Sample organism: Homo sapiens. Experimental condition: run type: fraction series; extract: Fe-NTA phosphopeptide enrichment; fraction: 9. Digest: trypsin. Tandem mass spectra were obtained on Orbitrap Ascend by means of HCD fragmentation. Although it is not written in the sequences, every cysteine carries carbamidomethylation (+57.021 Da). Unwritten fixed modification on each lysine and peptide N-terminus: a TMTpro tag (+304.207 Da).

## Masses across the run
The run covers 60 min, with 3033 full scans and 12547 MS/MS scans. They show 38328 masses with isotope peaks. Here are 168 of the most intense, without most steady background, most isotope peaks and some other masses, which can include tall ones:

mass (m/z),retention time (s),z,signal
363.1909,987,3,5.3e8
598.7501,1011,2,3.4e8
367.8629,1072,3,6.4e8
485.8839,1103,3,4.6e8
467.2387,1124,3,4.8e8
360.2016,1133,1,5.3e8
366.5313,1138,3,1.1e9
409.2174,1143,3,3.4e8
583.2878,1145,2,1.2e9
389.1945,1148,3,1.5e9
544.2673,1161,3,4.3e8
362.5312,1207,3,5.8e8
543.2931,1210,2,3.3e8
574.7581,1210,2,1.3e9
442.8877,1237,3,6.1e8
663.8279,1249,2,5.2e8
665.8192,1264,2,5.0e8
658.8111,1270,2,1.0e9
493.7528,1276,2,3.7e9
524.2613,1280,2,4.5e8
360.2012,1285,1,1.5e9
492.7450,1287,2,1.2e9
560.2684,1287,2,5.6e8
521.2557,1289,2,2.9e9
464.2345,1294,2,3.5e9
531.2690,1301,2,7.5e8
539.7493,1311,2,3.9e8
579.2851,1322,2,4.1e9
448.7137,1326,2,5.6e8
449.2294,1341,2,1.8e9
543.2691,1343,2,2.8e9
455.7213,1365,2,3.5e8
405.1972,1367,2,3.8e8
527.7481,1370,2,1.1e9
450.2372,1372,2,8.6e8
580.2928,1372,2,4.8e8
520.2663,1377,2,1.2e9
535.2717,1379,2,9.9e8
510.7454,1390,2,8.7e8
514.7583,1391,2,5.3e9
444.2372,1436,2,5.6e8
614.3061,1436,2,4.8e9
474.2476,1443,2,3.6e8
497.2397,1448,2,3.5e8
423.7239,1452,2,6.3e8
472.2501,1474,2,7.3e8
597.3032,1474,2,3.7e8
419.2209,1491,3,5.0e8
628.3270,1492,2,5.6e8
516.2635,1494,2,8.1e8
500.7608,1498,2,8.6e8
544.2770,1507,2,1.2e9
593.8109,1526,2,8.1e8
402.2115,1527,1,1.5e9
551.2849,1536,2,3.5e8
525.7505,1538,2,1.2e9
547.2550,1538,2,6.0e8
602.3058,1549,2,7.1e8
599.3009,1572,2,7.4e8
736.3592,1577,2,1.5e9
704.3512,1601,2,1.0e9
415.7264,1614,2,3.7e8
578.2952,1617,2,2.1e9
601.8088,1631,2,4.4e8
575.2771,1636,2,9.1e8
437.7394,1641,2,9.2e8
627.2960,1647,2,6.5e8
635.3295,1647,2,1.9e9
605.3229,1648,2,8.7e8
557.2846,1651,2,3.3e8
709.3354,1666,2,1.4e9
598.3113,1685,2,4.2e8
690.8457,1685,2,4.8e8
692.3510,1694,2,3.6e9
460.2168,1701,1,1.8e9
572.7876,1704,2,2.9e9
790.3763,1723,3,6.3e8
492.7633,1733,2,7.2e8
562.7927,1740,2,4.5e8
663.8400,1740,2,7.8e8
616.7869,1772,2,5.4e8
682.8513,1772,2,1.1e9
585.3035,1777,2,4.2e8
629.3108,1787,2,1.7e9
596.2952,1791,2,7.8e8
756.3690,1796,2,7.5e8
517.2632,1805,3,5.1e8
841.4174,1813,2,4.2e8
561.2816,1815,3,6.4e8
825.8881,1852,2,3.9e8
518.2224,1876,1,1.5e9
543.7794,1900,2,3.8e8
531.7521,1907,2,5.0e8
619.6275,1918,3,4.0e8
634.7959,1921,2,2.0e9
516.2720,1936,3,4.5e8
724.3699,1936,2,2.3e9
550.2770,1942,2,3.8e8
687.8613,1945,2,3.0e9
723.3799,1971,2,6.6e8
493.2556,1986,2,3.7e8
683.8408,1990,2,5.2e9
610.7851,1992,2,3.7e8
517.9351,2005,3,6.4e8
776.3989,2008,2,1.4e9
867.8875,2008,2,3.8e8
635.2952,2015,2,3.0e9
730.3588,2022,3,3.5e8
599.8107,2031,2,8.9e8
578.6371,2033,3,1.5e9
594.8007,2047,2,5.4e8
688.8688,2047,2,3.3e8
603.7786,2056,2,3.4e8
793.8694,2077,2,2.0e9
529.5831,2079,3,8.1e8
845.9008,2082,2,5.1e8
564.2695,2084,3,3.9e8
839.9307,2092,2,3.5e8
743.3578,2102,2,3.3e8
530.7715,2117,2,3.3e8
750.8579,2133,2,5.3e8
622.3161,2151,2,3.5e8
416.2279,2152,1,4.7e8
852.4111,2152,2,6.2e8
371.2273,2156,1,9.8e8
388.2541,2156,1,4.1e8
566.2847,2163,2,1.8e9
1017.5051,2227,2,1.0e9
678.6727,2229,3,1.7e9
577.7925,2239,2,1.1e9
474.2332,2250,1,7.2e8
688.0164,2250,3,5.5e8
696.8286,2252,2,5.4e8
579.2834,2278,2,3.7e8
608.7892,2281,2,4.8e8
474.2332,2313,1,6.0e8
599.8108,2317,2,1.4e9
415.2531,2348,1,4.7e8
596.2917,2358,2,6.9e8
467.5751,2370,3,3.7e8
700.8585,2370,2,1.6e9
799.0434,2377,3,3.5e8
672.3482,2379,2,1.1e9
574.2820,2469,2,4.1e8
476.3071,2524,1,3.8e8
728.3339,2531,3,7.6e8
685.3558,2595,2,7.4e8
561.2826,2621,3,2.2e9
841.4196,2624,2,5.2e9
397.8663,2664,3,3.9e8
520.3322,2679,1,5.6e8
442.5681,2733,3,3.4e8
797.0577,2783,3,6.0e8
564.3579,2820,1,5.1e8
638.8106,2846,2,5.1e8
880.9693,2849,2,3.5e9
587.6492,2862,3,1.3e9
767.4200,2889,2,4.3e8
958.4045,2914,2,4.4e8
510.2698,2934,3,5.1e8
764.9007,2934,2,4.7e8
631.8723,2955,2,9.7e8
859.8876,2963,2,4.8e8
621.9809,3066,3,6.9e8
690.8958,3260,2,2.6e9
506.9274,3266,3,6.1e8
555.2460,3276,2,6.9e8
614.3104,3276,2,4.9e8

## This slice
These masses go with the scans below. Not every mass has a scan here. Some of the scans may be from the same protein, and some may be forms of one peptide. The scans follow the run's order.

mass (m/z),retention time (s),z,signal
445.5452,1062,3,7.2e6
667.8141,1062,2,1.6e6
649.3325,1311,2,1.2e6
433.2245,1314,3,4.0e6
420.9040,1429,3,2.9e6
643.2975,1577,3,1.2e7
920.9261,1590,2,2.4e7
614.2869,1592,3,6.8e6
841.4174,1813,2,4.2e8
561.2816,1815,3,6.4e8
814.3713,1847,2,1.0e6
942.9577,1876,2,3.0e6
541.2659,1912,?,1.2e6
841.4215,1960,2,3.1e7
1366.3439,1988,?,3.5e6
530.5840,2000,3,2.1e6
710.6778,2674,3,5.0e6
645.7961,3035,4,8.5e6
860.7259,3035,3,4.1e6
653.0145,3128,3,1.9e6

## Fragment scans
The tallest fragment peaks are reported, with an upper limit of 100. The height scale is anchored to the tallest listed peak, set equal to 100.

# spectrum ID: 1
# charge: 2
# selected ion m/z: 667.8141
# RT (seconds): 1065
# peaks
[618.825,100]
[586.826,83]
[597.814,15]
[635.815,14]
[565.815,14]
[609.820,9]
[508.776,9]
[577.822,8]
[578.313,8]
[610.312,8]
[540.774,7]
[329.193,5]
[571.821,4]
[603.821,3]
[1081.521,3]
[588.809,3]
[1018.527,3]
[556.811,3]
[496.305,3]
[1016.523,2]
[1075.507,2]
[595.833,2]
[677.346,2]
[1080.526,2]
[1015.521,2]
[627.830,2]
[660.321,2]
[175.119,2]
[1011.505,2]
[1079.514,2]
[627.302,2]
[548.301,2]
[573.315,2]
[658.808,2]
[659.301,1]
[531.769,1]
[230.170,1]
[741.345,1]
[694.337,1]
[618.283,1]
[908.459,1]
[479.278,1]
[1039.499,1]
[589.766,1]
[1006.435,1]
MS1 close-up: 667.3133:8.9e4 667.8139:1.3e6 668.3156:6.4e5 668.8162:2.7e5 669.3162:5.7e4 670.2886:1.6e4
Identified fragments:
y1 175.119
y3 329.193
b2 479.278
b6 1006.435
b3-98 548.301
b6-98 908.459
b8-98(2+) 531.769
a3 618.283
prec-98(2+) 618.825
prec-64(2+) 635.815
prec-18(2+) 658.808
prec-17(2+) 659.301
Interpretation: SSS[Phospho]M[Oxidation]GRPGR [fairly confident] or S[Phospho]SSM[Oxidation]GRPGR [doubtful]
From: PH and SEC7 domain-containing protein 3 (PSD3, Q9NYI0)

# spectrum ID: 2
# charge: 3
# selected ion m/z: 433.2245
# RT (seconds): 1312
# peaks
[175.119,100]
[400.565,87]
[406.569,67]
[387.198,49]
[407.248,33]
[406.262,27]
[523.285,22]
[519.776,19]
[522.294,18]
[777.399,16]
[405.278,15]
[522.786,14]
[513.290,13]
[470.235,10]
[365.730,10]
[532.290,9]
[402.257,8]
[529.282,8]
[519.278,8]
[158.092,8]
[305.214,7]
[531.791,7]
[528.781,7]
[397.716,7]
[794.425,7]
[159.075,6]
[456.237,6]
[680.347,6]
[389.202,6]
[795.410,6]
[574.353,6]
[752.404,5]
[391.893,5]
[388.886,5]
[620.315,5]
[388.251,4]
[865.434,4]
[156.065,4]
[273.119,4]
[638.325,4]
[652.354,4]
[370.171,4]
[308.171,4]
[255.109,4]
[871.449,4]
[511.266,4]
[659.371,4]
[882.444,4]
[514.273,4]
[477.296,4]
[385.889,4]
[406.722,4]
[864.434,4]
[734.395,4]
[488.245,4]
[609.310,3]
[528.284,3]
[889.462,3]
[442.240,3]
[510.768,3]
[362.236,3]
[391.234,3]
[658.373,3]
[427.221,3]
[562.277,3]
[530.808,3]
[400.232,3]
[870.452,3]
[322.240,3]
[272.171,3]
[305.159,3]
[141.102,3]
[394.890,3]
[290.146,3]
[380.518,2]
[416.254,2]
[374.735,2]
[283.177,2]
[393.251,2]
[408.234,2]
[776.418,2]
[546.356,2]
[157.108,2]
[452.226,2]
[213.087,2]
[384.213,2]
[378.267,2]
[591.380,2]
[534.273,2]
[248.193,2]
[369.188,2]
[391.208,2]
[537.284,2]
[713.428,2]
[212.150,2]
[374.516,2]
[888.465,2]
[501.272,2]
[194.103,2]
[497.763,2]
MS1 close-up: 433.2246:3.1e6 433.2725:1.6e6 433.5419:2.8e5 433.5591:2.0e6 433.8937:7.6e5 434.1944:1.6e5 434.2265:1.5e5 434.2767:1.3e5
Identified fragments:
y1 175.119
y2 290.146
y3 387.198
y3(2+) 194.103
b1 406.262
b3 574.353
b4(2+) 365.730
b5(2+) 456.237
b7(2+) 562.277
y1-18 157.108
y1-17 158.092
y2-17 273.119
y3-18 369.188
y3-17 370.171
y4-98 470.235
y7-98 794.425
y7-98(2+) 397.716
b4-17 713.428
b5-98(2+) 407.248
b7-98(2+) 513.290
a1 378.267
a3 546.356
prec-98(3+) 400.565
prec-18(3+) 427.221
internal PD 213.087
tag ion 305.214
Interpretation: TPART[Phospho]PDR [confident]
From: TRIO and F-actin-binding protein (TRIOBP, Q9H2D6)

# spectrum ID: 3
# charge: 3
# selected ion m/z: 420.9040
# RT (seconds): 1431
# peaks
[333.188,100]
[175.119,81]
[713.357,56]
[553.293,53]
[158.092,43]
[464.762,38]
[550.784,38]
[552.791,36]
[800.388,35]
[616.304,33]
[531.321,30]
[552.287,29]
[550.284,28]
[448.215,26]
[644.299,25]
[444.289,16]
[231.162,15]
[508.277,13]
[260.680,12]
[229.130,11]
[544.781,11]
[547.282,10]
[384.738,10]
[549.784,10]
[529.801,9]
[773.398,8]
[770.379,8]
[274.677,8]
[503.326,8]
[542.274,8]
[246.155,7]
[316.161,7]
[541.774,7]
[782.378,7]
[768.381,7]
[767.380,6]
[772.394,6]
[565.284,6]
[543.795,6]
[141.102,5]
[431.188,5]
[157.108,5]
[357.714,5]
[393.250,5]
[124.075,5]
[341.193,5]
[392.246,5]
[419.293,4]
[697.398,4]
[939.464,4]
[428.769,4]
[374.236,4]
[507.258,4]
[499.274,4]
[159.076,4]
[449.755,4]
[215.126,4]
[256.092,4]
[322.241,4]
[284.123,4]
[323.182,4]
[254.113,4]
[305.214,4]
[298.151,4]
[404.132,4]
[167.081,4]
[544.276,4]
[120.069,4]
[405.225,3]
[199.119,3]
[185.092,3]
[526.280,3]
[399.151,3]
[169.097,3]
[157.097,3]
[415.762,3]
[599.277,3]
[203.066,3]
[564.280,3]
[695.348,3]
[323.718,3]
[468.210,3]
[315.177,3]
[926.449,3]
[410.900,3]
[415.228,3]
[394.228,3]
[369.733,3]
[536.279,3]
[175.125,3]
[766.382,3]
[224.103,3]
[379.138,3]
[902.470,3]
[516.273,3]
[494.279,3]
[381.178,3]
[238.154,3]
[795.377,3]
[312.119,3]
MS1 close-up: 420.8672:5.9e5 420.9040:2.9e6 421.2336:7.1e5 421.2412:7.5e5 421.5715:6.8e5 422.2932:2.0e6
Identified fragments:
y1 175.119
y2 246.155
y3 333.188
y4 448.215
y5 547.282
y6 616.304
y7 713.357
y8 800.388
b1(2+) 231.162
b2(2+) 274.677
b4(2+) 357.714
b6(2+) 464.762
b7(2+) 508.277
b8(2+) 543.795
y1-18 157.108
y1-17 158.092
y2-17 229.130
y3-18 315.177
y3-17 316.161
y4-17 431.188
y6-17 599.277
y7-18 695.348
y8-18 782.378
b2-17 531.321
b4-17 697.398
b7-18(2+) 499.274
prec-17(3+) 415.228
internal S[Dehydrated]V-28 141.102
internal SP-28 157.097
internal SA 159.076
internal PS[Dehydrated] 167.081
internal S[Dehydrated]V 169.097
internal SP 185.092
internal DS 203.066
internal SPS[Dehydrated] 254.113
internal S[Dehydrated]VD 284.123
internal PS[Dehydrated]VD 381.178
internal PS[Dehydrated]VDS 468.210
tag ion 305.214
Interpretation: RSPS[Dehydrated]VDSAR [fairly confident]
From: Splicing regulator ARVCF (ARVCF, O00192)

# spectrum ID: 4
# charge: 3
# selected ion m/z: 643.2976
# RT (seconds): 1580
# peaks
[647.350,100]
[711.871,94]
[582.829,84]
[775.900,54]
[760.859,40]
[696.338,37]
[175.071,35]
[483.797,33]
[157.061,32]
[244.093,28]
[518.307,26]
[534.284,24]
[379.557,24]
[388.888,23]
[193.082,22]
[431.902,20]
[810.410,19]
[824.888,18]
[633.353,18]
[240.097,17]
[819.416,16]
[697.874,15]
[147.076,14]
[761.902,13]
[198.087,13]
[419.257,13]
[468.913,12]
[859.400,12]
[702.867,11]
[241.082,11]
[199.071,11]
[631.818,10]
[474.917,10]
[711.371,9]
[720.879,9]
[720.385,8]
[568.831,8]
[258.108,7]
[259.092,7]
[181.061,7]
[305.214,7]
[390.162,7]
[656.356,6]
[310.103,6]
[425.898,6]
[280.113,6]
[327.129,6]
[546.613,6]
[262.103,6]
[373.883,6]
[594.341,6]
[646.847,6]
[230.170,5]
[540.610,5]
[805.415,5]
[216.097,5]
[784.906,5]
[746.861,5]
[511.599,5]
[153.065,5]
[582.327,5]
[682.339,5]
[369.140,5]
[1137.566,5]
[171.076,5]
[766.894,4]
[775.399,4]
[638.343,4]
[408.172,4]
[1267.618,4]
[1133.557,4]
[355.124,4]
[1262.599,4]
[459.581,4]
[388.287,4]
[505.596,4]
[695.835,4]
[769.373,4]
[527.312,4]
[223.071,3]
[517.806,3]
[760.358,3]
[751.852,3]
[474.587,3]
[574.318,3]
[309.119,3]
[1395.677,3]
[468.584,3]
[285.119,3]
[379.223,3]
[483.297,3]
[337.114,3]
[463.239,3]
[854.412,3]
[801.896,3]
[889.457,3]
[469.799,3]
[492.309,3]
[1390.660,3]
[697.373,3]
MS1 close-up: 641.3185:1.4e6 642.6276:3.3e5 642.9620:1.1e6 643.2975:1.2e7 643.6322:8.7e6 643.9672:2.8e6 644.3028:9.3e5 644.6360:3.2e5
Identified fragments:
y2 193.082
y3 280.113
y4 408.172
b1 419.257
b2 534.284
b3(2+) 483.797
b5(2+) 631.818
b6(2+) 696.338
b7(2+) 760.859
b8(2+) 824.888
y2-18 175.071
y3-18 262.103
y4-18 390.162
b4-98(2+) 518.307
b5-98(2+) 582.829
b6-98(2+) 647.350
b7-98(2+) 711.871
b7-18(2+) 751.852
b8-98(2+) 775.900
b9-98(2+) 819.416
b9-18(2+) 859.400
internal QS-18 198.087
internal QS 216.097
internal EQ-18 240.097
internal EE-18 241.082
internal EQ 258.108
internal EE 259.092
tag ion 305.214
Interpretation: NDKS[Phospho]EEEQSSS [confident]
From: Heterogeneous nuclear ribonucleoproteins C1/C2 (HNRNPC, P07910)

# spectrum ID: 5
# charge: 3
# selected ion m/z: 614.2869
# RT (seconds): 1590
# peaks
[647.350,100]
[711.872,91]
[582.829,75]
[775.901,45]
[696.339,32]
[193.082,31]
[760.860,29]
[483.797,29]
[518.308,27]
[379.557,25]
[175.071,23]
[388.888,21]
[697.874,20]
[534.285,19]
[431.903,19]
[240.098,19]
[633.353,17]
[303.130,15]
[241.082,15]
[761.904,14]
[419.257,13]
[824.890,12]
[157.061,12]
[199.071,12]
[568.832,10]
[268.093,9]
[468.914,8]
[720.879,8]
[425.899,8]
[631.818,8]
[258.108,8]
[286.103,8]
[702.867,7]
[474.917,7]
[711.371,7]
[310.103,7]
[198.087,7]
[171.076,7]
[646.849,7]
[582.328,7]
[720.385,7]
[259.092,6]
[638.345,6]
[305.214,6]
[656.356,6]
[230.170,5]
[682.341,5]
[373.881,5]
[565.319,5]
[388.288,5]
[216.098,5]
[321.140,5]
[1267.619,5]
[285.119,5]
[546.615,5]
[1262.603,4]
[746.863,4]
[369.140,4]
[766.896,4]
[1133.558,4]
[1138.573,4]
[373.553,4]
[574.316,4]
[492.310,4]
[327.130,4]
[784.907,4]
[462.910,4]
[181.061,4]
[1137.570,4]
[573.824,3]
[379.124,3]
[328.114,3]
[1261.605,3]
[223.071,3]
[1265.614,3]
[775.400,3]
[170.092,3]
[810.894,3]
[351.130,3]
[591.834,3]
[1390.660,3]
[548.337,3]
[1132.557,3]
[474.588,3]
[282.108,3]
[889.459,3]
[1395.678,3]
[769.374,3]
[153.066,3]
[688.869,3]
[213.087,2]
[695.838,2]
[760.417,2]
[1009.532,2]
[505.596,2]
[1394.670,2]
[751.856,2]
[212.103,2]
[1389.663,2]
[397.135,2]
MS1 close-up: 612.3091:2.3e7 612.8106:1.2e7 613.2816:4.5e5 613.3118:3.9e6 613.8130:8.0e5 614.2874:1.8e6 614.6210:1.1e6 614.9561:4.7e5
Against scan 4, the neutral mass is about 87.03 Da lighter. The peaks in common include that scan's b1, b2, b3(2+), b5(2+), b6(2+), b7(2+), b8(2+) and y2. Moved by the same mass: scan 4's y4 to 321.140 (y3 here).
Identified fragments:
y2 193.082
y3 321.140
b1 419.257
b2 534.285
b3(2+) 483.797
b5(2+) 631.818
b6(2+) 696.339
b7(2+) 760.860
b8(2+) 824.890
y2-18 175.071
y3-18 303.130
b4-98(2+) 518.308
b5-98(2+) 582.829
b6-98(2+) 647.350
b7-98(2+) 711.872
b7-18(2+) 751.856
b8-98(2+) 775.901
internal QS-18 198.087
internal QS 216.098
internal EQ-18 240.098
internal EE-18 241.082
internal EQ 258.108
internal EE 259.092
internal DK 548.337
tag ion 305.214
Interpretation: NDKS[Phospho]EEEQSS [confident]
From: Heterogeneous nuclear ribonucleoproteins C1/C2 (HNRNPC, P07910)

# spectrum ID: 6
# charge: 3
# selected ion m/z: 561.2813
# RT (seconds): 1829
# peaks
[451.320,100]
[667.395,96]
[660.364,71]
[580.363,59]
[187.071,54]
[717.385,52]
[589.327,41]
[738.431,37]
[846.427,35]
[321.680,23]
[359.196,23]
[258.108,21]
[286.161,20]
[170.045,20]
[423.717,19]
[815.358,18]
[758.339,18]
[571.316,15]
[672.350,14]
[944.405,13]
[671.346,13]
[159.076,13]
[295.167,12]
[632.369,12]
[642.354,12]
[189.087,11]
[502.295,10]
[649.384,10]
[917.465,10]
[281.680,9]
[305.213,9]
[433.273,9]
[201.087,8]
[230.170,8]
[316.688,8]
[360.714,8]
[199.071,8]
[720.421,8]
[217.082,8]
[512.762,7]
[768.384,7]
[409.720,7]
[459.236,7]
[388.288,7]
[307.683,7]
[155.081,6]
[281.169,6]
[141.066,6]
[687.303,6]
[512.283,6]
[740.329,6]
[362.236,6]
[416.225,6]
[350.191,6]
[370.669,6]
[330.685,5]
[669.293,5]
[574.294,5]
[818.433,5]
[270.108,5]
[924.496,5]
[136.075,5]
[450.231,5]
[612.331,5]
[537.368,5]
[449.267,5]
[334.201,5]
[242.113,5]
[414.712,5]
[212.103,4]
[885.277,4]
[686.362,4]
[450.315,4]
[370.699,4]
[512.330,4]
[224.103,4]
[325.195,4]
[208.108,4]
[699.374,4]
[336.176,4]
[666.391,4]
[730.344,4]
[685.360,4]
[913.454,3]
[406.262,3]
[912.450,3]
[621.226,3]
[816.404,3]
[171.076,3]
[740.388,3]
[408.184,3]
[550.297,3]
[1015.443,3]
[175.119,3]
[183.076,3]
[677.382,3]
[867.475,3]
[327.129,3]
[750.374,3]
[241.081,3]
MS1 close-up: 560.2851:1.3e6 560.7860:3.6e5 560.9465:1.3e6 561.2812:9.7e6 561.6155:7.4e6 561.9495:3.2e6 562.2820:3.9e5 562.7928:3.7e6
Identified fragments:
y1 451.320
y2 580.363
y3 667.395
y3(2+) 334.201
y4 738.431
y5 867.475
y6 924.496
b1 362.236
b2 433.273
b4 687.303
b5 758.339
b6 815.358
b7 944.405
b8 1015.443
y2-18(2+) 281.680
y3-18 649.384
y3-18(2+) 325.195
y4-18 720.421
y4-18(2+) 360.714
b3-98 502.295
b4-98 589.327
b4-18 669.293
b5-98 660.364
b5-18 740.329
b6-98 717.385
b7-98 846.427
b8-98 917.465
a5 730.344
internal SA-18 141.066
internal SA 159.076
internal EA-18 183.076
internal GE 187.071
internal SE-28 189.087
internal SE-18 199.071
internal EA 201.087
internal SE 217.082
internal AGE 258.108
tag ion 305.213
Interpretation: GAS[Phospho]SAGEASEK [confident]
From: Splicing regulator ARVCF (ARVCF, O00192)

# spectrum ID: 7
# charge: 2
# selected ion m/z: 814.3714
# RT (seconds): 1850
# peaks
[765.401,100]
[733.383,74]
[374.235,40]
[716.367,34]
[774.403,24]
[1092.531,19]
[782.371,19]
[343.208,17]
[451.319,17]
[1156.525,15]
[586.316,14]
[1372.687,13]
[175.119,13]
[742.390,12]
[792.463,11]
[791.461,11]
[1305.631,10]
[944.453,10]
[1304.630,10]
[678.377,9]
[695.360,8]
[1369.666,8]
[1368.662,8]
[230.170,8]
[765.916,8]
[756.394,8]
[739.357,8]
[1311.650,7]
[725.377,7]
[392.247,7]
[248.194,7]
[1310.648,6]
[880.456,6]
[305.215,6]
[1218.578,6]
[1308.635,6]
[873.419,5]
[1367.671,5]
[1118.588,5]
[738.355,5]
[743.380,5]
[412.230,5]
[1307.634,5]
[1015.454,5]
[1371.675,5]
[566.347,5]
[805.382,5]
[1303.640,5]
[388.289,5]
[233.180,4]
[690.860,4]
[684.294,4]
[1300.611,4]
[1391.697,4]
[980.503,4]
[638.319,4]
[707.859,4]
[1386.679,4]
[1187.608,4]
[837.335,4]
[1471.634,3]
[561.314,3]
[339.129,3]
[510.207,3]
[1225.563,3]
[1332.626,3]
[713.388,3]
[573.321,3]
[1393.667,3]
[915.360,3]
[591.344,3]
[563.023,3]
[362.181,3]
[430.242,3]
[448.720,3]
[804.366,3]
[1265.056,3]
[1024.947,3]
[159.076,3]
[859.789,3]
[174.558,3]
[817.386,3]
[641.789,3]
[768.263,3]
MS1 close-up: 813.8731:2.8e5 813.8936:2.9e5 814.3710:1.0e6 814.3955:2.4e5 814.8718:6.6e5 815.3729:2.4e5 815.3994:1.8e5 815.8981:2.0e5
Identified fragments:
y1 451.319
y2 566.347
y3 713.388
y4 873.419
y5 944.453
y7 1156.525
b3 684.294
b5 915.360
y5-64 880.456
y7-64 1092.531
b3-98 586.316
b5-98 817.386
prec-64(2+) 782.371
tag ion 305.215
Interpretation: S[Phospho]PDACM[Oxidation]DK [fairly confident]
From: Transcription factor TFIIIB component B'' homolog (BDP1, A6H8Y1)

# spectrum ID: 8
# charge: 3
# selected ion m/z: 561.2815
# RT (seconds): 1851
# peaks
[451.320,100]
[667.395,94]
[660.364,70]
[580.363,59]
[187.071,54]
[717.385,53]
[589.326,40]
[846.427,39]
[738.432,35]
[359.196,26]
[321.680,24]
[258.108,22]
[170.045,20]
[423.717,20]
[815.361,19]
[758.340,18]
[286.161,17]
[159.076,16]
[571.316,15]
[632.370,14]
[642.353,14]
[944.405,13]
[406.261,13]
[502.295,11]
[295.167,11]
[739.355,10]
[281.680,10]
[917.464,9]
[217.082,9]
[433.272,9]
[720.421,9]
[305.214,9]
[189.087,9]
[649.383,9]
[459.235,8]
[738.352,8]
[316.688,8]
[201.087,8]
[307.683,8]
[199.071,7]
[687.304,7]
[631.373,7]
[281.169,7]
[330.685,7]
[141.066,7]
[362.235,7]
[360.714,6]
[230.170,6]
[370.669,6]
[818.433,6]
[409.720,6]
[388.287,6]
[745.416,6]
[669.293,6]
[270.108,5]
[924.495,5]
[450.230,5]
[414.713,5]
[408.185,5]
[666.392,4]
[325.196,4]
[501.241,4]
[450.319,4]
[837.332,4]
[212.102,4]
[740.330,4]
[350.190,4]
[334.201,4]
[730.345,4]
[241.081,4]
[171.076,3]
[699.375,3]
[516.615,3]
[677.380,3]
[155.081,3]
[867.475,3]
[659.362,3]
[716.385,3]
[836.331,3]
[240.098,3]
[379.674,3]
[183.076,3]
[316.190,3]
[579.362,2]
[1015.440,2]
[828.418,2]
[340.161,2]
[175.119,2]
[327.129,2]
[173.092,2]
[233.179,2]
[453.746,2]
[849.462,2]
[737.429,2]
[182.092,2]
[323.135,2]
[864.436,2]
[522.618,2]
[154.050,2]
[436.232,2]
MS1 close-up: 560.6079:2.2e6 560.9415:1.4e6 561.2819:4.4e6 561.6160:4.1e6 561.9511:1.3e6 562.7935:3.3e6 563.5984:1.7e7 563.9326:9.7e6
Same precursor as scan 6 and at about the same time. Recurring here: scan 6's b8, y1, y2, y3, y3(2+), y4, y5 and y6.
Identified fragments:
y1 451.320
y2 580.363
y3 667.395
y3(2+) 334.201
y4 738.432
y5 867.475
y6 924.495
b1 362.235
b2 433.272
b4 687.304
b5 758.340
b6 815.361
b7 944.405
b8 1015.440
y2-18(2+) 281.680
y3-18 649.383
y3-18(2+) 325.196
y4-18 720.421
y4-18(2+) 360.714
y5-18 849.462
y6-18(2+) 453.746
b3-98 502.295
b4-98 589.326
b4-18 669.293
b5-98 660.364
b5-18 740.330
b6-98 717.385
b7-98 846.427
b8-98 917.464
a5 730.345
internal SA-18 141.066
internal SA 159.076
internal EA-28 173.092
internal EA-18 183.076
internal GE 187.071
internal SE-28 189.087
internal SE-18 199.071
internal EA 201.087
internal SE 217.082
internal AGE-18 240.098
internal AGE 258.108
tag ion 305.214
Interpretation: GAS[Phospho]SAGEASEK [fairly confident]
From: Splicing regulator ARVCF (ARVCF, O00192)

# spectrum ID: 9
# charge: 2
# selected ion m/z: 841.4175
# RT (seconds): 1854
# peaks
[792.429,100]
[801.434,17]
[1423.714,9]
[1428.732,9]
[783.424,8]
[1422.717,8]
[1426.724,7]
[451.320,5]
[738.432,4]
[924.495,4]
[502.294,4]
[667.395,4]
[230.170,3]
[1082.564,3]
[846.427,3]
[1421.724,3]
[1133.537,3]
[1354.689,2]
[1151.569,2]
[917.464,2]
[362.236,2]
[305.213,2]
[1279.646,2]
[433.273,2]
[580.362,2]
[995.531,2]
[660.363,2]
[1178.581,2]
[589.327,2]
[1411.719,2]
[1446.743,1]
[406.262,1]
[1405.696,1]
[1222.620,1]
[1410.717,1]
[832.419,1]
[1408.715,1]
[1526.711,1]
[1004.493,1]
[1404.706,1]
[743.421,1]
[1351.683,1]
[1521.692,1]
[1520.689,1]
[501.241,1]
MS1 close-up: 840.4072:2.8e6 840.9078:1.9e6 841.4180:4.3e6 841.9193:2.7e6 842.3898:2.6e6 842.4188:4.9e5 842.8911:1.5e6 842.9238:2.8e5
The same neutral mass as scan 6, at another charge and at about the same time. Recurring here: that scan's b1, b2, y1, y2, y3, y4 and y6.
Identified fragments:
y1 451.320
y2 580.362
y3 667.395
y4 738.432
y6 924.495
y7 995.531
y8 1082.564
b1 362.236
b2 433.273
y10-98 1222.620
b3-98 502.294
b4-98 589.327
b5-98 660.363
b7-98 846.427
b8-98 917.464
b9-98 1004.493
b10-98 1133.537
prec-98(2+) 792.429
prec-18(2+) 832.419
tag ion 305.213
Interpretation: GAS[Phospho]SAGEASEK [fairly confident]
From: Splicing regulator ARVCF (ARVCF, O00192)

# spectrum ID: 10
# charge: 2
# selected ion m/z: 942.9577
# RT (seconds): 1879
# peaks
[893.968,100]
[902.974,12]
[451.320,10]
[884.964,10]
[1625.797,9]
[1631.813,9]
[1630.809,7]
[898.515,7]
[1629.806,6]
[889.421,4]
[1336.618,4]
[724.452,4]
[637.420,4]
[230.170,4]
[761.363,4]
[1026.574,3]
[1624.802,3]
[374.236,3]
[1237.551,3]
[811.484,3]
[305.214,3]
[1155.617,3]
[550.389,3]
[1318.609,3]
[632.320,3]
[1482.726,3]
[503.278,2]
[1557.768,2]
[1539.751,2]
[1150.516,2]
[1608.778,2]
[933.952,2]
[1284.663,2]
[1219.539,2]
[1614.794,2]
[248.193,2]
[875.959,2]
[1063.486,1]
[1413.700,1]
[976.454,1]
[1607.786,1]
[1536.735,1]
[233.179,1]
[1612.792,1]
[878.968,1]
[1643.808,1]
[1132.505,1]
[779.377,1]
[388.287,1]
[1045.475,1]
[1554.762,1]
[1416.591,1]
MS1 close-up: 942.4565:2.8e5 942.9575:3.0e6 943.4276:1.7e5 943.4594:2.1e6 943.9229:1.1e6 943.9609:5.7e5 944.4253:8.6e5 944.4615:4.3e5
Identified fragments:
y1 451.320
y2 550.389
y3 637.420
y4 724.452
y5 811.484
y6 898.515
y7 1026.574
y8 1155.617
y9 1284.663
y10 1413.700
b2-98 503.278
b3-98 632.320
b4-98 761.363
b5-98 889.421
b6-98 976.454
b7-98 1063.486
b8-98 1150.516
b9-98 1237.551
b10-98 1336.618
b10-18 1416.591
prec-98(2+) 893.968
prec-18(2+) 933.952
tag ion 305.214
Interpretation: S[Phospho]EEEQSSSSVK [confident]
From: Heterogeneous nuclear ribonucleoproteins C1/C2 (HNRNPC, P07910)

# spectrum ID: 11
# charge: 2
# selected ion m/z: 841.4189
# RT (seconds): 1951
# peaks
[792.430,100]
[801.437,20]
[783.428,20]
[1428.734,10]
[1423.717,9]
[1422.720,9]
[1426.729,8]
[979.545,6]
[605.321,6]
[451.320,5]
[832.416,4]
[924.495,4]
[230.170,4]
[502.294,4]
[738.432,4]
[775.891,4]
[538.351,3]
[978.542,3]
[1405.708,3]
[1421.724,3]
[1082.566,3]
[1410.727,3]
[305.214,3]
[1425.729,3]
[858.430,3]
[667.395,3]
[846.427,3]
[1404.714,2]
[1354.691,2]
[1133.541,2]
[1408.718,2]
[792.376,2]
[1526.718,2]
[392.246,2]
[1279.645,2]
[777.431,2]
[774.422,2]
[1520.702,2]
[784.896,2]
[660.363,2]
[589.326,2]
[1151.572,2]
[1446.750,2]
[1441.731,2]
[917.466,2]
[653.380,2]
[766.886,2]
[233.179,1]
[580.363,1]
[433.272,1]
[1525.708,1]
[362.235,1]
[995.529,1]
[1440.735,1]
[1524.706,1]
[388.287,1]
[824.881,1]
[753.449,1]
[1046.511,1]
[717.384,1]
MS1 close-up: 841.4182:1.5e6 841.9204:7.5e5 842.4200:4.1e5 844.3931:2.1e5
Same neutral mass as scan 8, in a different charge state, but 2 min later. Shared peaks include that scan's b1, b2, y1, y2, y3, y4 and y6.
Identified fragments:
y1 451.320
y2 580.363
y3 667.395
y4 738.432
y6 924.495
y7 995.529
y8 1082.566
b1 362.235
b2 433.272
b3-98 502.294
b4-98 589.326
b5-98 660.363
b6-98 717.384
b7-98 846.427
b8-98 917.466
b10-98 1133.541
prec-98(2+) 792.430
prec-18(2+) 832.416
tag ion 305.214
Interpretation: GAS[Phospho]SAGEASEK [fairly confident]
From: Splicing regulator ARVCF (ARVCF, O00192)

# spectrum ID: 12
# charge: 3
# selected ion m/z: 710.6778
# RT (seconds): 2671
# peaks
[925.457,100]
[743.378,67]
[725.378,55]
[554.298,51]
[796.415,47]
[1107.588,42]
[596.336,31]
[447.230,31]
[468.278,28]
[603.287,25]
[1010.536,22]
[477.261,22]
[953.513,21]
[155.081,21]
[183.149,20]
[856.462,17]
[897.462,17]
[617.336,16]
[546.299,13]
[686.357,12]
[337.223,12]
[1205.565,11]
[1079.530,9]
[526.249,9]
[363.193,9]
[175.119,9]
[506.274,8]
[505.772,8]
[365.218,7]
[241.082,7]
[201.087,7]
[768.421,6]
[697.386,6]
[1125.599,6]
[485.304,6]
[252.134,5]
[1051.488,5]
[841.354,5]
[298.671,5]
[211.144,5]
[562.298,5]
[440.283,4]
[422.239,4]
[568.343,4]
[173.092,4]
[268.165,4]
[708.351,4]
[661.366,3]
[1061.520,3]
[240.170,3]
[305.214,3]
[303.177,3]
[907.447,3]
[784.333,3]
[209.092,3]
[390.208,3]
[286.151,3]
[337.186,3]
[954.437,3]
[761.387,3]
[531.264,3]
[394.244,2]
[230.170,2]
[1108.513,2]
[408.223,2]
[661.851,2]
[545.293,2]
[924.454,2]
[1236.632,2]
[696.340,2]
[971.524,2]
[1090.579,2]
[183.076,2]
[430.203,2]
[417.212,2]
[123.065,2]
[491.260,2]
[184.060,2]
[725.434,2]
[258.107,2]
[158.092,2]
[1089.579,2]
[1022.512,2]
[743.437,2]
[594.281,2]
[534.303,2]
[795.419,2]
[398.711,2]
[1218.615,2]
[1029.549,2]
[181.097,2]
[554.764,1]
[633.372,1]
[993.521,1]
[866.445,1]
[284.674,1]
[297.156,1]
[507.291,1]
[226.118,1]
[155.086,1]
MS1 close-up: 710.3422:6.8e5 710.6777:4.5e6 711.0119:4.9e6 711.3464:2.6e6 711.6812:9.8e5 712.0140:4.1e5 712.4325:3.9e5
Identified fragments:
y1 175.119
y2 303.177
y3 390.208
y4 447.230
y5 546.299
y6 617.336
y7 784.333
y8 841.354
y9 954.437
y10 1051.488
y10(2+) 526.249
y11 1108.513
y11(2+) 554.764
y12 1205.565
y12(2+) 603.287
b1 468.278
b2 596.336
b3 725.378
b4 796.415
b5 925.457
b6 1022.512
b7 1079.530
y1-17 158.092
y2-17 286.151
y4-17 430.203
y7-98 686.357
y8-98 743.378
y9-98 856.462
y10-98 953.513
y10-98(2+) 477.261
y11-98 1010.536
y11-98(2+) 505.772
y12-98 1107.588
y12-98(2+) 554.298
y12-18(2+) 594.281
y13-98 1236.632
b3-17 708.351
b5-18 907.447
b7-18 1061.520
a1 440.283
a2 568.343
a3 697.386
a4 768.421
a5 897.462
internal PG 155.081
internal EA-28 173.092
internal EA-18 183.076
internal PL-28 183.149
internal EA 201.087
internal PL 211.144
internal PGP 252.134
internal QE 258.107
internal GPL 268.165
internal PGPL 365.218
internal PGPLG 422.239
tag ion 305.214
y11-98(2+) M+1 506.274
Interpretation: YQEAEPGPLGS[Phospho]AVGSQR [confident]
From: Splicing regulator ARVCF (ARVCF, O00192)

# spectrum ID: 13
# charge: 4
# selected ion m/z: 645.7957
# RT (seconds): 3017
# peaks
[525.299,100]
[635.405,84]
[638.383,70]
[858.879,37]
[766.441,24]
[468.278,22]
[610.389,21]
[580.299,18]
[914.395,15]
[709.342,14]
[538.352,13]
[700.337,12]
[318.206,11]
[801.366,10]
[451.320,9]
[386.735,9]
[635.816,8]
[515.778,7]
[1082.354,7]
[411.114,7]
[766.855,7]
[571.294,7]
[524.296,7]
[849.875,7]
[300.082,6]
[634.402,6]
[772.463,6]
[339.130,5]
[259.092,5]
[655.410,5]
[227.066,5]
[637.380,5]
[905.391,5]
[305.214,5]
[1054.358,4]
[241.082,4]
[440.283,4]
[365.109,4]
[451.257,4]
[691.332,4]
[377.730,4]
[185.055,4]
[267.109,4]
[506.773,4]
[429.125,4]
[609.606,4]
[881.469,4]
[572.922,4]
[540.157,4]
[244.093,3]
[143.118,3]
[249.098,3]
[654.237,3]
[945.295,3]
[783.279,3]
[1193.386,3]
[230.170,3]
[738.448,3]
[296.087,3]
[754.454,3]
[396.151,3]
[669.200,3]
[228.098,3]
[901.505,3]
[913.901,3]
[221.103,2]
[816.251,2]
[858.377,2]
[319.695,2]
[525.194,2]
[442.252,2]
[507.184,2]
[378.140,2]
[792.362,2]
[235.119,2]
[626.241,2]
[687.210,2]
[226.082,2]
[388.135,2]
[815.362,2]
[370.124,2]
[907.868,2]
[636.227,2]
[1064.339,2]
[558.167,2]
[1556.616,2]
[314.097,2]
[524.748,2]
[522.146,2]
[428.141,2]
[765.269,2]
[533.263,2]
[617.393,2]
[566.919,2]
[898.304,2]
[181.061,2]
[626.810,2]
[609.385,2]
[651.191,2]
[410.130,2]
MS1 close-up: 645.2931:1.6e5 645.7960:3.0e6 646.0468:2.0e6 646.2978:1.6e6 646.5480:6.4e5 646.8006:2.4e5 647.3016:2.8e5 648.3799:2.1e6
Identified fragments:
y1 451.320
y2 538.352
y3 635.405
y3(2+) 318.206
y4 772.463
y4(2+) 386.735
y5 901.505
y5(2+) 451.257
y6(2+) 515.778
y7(2+) 580.299
y9(2+) 709.342
y10(2+) 766.855
y12(2+) 907.868
b1 468.278
b2 525.299
b3 638.383
b4 766.441
b5 881.469
y3-18 617.393
y4-18 754.454
y4-18(2+) 377.730
y5-18(2+) 442.252
y6-18(2+) 506.773
y7-18(2+) 571.294
y8-18(2+) 635.816
y9-18(2+) 700.337
y11-98(2+) 801.366
y12-98(2+) 858.879
a1 440.283
a3 610.389
a4 738.448
internal HP 235.119
internal EE-18 241.082
internal QD 244.093
internal EH-18 249.098
internal EE 259.092
internal EH 267.109
internal EEE-18 370.124
internal EEH-18 378.140
internal EEE 388.135
internal EEH 396.151
internal EEEH 525.194
tag ion 305.214
Interpretation: YGLQDS[Phospho]DEEEEEHPSK [confident]
From: Nuclear pore complex protein Nup98-Nup96 (NUP98, P52948)

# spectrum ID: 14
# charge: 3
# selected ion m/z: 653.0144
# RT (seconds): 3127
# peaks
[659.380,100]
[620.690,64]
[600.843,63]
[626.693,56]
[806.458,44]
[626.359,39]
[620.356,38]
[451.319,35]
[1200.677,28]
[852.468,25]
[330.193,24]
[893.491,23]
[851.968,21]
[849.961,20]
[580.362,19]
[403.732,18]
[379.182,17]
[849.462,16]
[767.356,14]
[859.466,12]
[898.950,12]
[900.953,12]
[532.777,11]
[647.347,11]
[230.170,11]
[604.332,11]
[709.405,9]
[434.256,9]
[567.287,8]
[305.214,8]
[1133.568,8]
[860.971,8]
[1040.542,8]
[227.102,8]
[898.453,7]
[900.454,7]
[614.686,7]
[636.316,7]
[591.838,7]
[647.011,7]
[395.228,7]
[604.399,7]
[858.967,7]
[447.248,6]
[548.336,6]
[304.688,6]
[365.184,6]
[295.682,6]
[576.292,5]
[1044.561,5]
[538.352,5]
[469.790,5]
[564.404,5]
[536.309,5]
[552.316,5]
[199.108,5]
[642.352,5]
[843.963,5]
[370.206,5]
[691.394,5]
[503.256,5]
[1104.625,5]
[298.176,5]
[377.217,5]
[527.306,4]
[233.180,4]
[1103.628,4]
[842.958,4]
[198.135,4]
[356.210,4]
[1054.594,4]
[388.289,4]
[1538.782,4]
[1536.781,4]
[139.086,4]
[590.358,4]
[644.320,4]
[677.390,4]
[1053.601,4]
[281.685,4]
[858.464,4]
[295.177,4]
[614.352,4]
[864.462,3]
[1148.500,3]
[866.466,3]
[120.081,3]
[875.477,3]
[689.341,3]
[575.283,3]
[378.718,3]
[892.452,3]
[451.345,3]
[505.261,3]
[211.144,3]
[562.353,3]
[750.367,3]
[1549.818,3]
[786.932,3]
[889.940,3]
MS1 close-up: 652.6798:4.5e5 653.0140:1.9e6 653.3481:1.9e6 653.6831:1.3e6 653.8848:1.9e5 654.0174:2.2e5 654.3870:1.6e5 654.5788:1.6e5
Identified fragments:
y1 451.319
y2 580.362
y3 709.405
y4 806.458
y4(2+) 403.732
y5 893.491
y5(2+) 447.248
y7 1103.628
y7(2+) 552.316
y8 1200.677
y8(2+) 600.843
b1 434.256
b2 590.358
b2(2+) 295.682
b3(2+) 379.182
b6(2+) 532.777
b7(2+) 576.292
b9(2+) 689.341
y2-18 562.353
y3-18 691.394
y5-18 875.477
y8-18(2+) 591.838
b3-98 659.380
b3-98(2+) 330.193
b4-98(2+) 378.718
b7-98 1053.601
b7-18 1133.568
b7-98(2+) 527.306
b7-18(2+) 567.287
prec-98(3+) 620.356
prec-18(3+) 647.011
internal PE-28 199.108
internal PL 211.144
internal PE 227.102
internal PLS 298.176
internal PPLS 395.228
tag ion 305.214
prec-98(3+) M+1 620.690
prec-18(3+) M+1 647.347
y7 M+1 1104.625
Interpretation: ERS[Phospho]PPLSPEEK [confident]
From: Jouberin (AHI1, Q8N157)

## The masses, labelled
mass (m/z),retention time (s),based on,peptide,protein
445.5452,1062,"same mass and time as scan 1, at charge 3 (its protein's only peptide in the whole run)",SSS[Phospho]M[Oxidation]GRPGR (site uncertain),PSD3 (rests on one peptide)
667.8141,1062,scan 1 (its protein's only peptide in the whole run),SSS[Phospho]M[Oxidation]GRPGR (site uncertain),PSD3 (rests on one peptide)
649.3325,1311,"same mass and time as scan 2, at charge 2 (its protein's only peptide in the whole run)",TPART[Phospho]PDR,TRIOBP (rests on one peptide)
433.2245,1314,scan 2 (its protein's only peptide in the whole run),TPART[Phospho]PDR,TRIOBP (rests on one peptide)
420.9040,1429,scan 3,RSPS[Dehydrated]VDSAR,ARVCF
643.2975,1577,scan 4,NDKS[Phospho]EEEQSSS,HNRNPC
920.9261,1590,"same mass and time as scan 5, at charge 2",NDKS[Phospho]EEEQSS,HNRNPC
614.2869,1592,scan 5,NDKS[Phospho]EEEQSS,HNRNPC
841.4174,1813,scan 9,GAS[Phospho]SAGEASEK,ARVCF
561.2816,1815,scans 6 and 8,GAS[Phospho]SAGEASEK,ARVCF
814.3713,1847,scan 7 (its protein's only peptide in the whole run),S[Phospho]PDACM[Oxidation]DK,BDP1 (rests on one peptide)
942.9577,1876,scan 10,S[Phospho]EEEQSSSSVK,HNRNPC
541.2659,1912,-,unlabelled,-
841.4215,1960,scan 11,GAS[Phospho]SAGEASEK,ARVCF
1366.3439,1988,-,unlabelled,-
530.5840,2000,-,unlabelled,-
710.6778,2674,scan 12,YQEAEPGPLGS[Phospho]AVGSQR,ARVCF
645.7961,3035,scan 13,YGLQDS[Phospho]DEEEEEHPSK,NUP98
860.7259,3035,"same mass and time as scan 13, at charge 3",YGLQDS[Phospho]DEEEEEHPSK,NUP98
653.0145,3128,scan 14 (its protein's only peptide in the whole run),ERS[Phospho]PPLSPEEK,AHI1 (rests on one peptide)

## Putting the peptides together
- Scans 3, 6, 8, 9, 11 and 12: 3 peptides of Splicing regulator ARVCF (ARVCF, O00192). These scans cover residues 342-350, 592-608 and 913-923 of its 962 residues.
- Scans 4, 5 and 10: 3 peptides of Heterogeneous nuclear ribonucleoproteins C1/C2 (HNRNPC, P07910). These scans cover residues 230-243 of its 306 residues.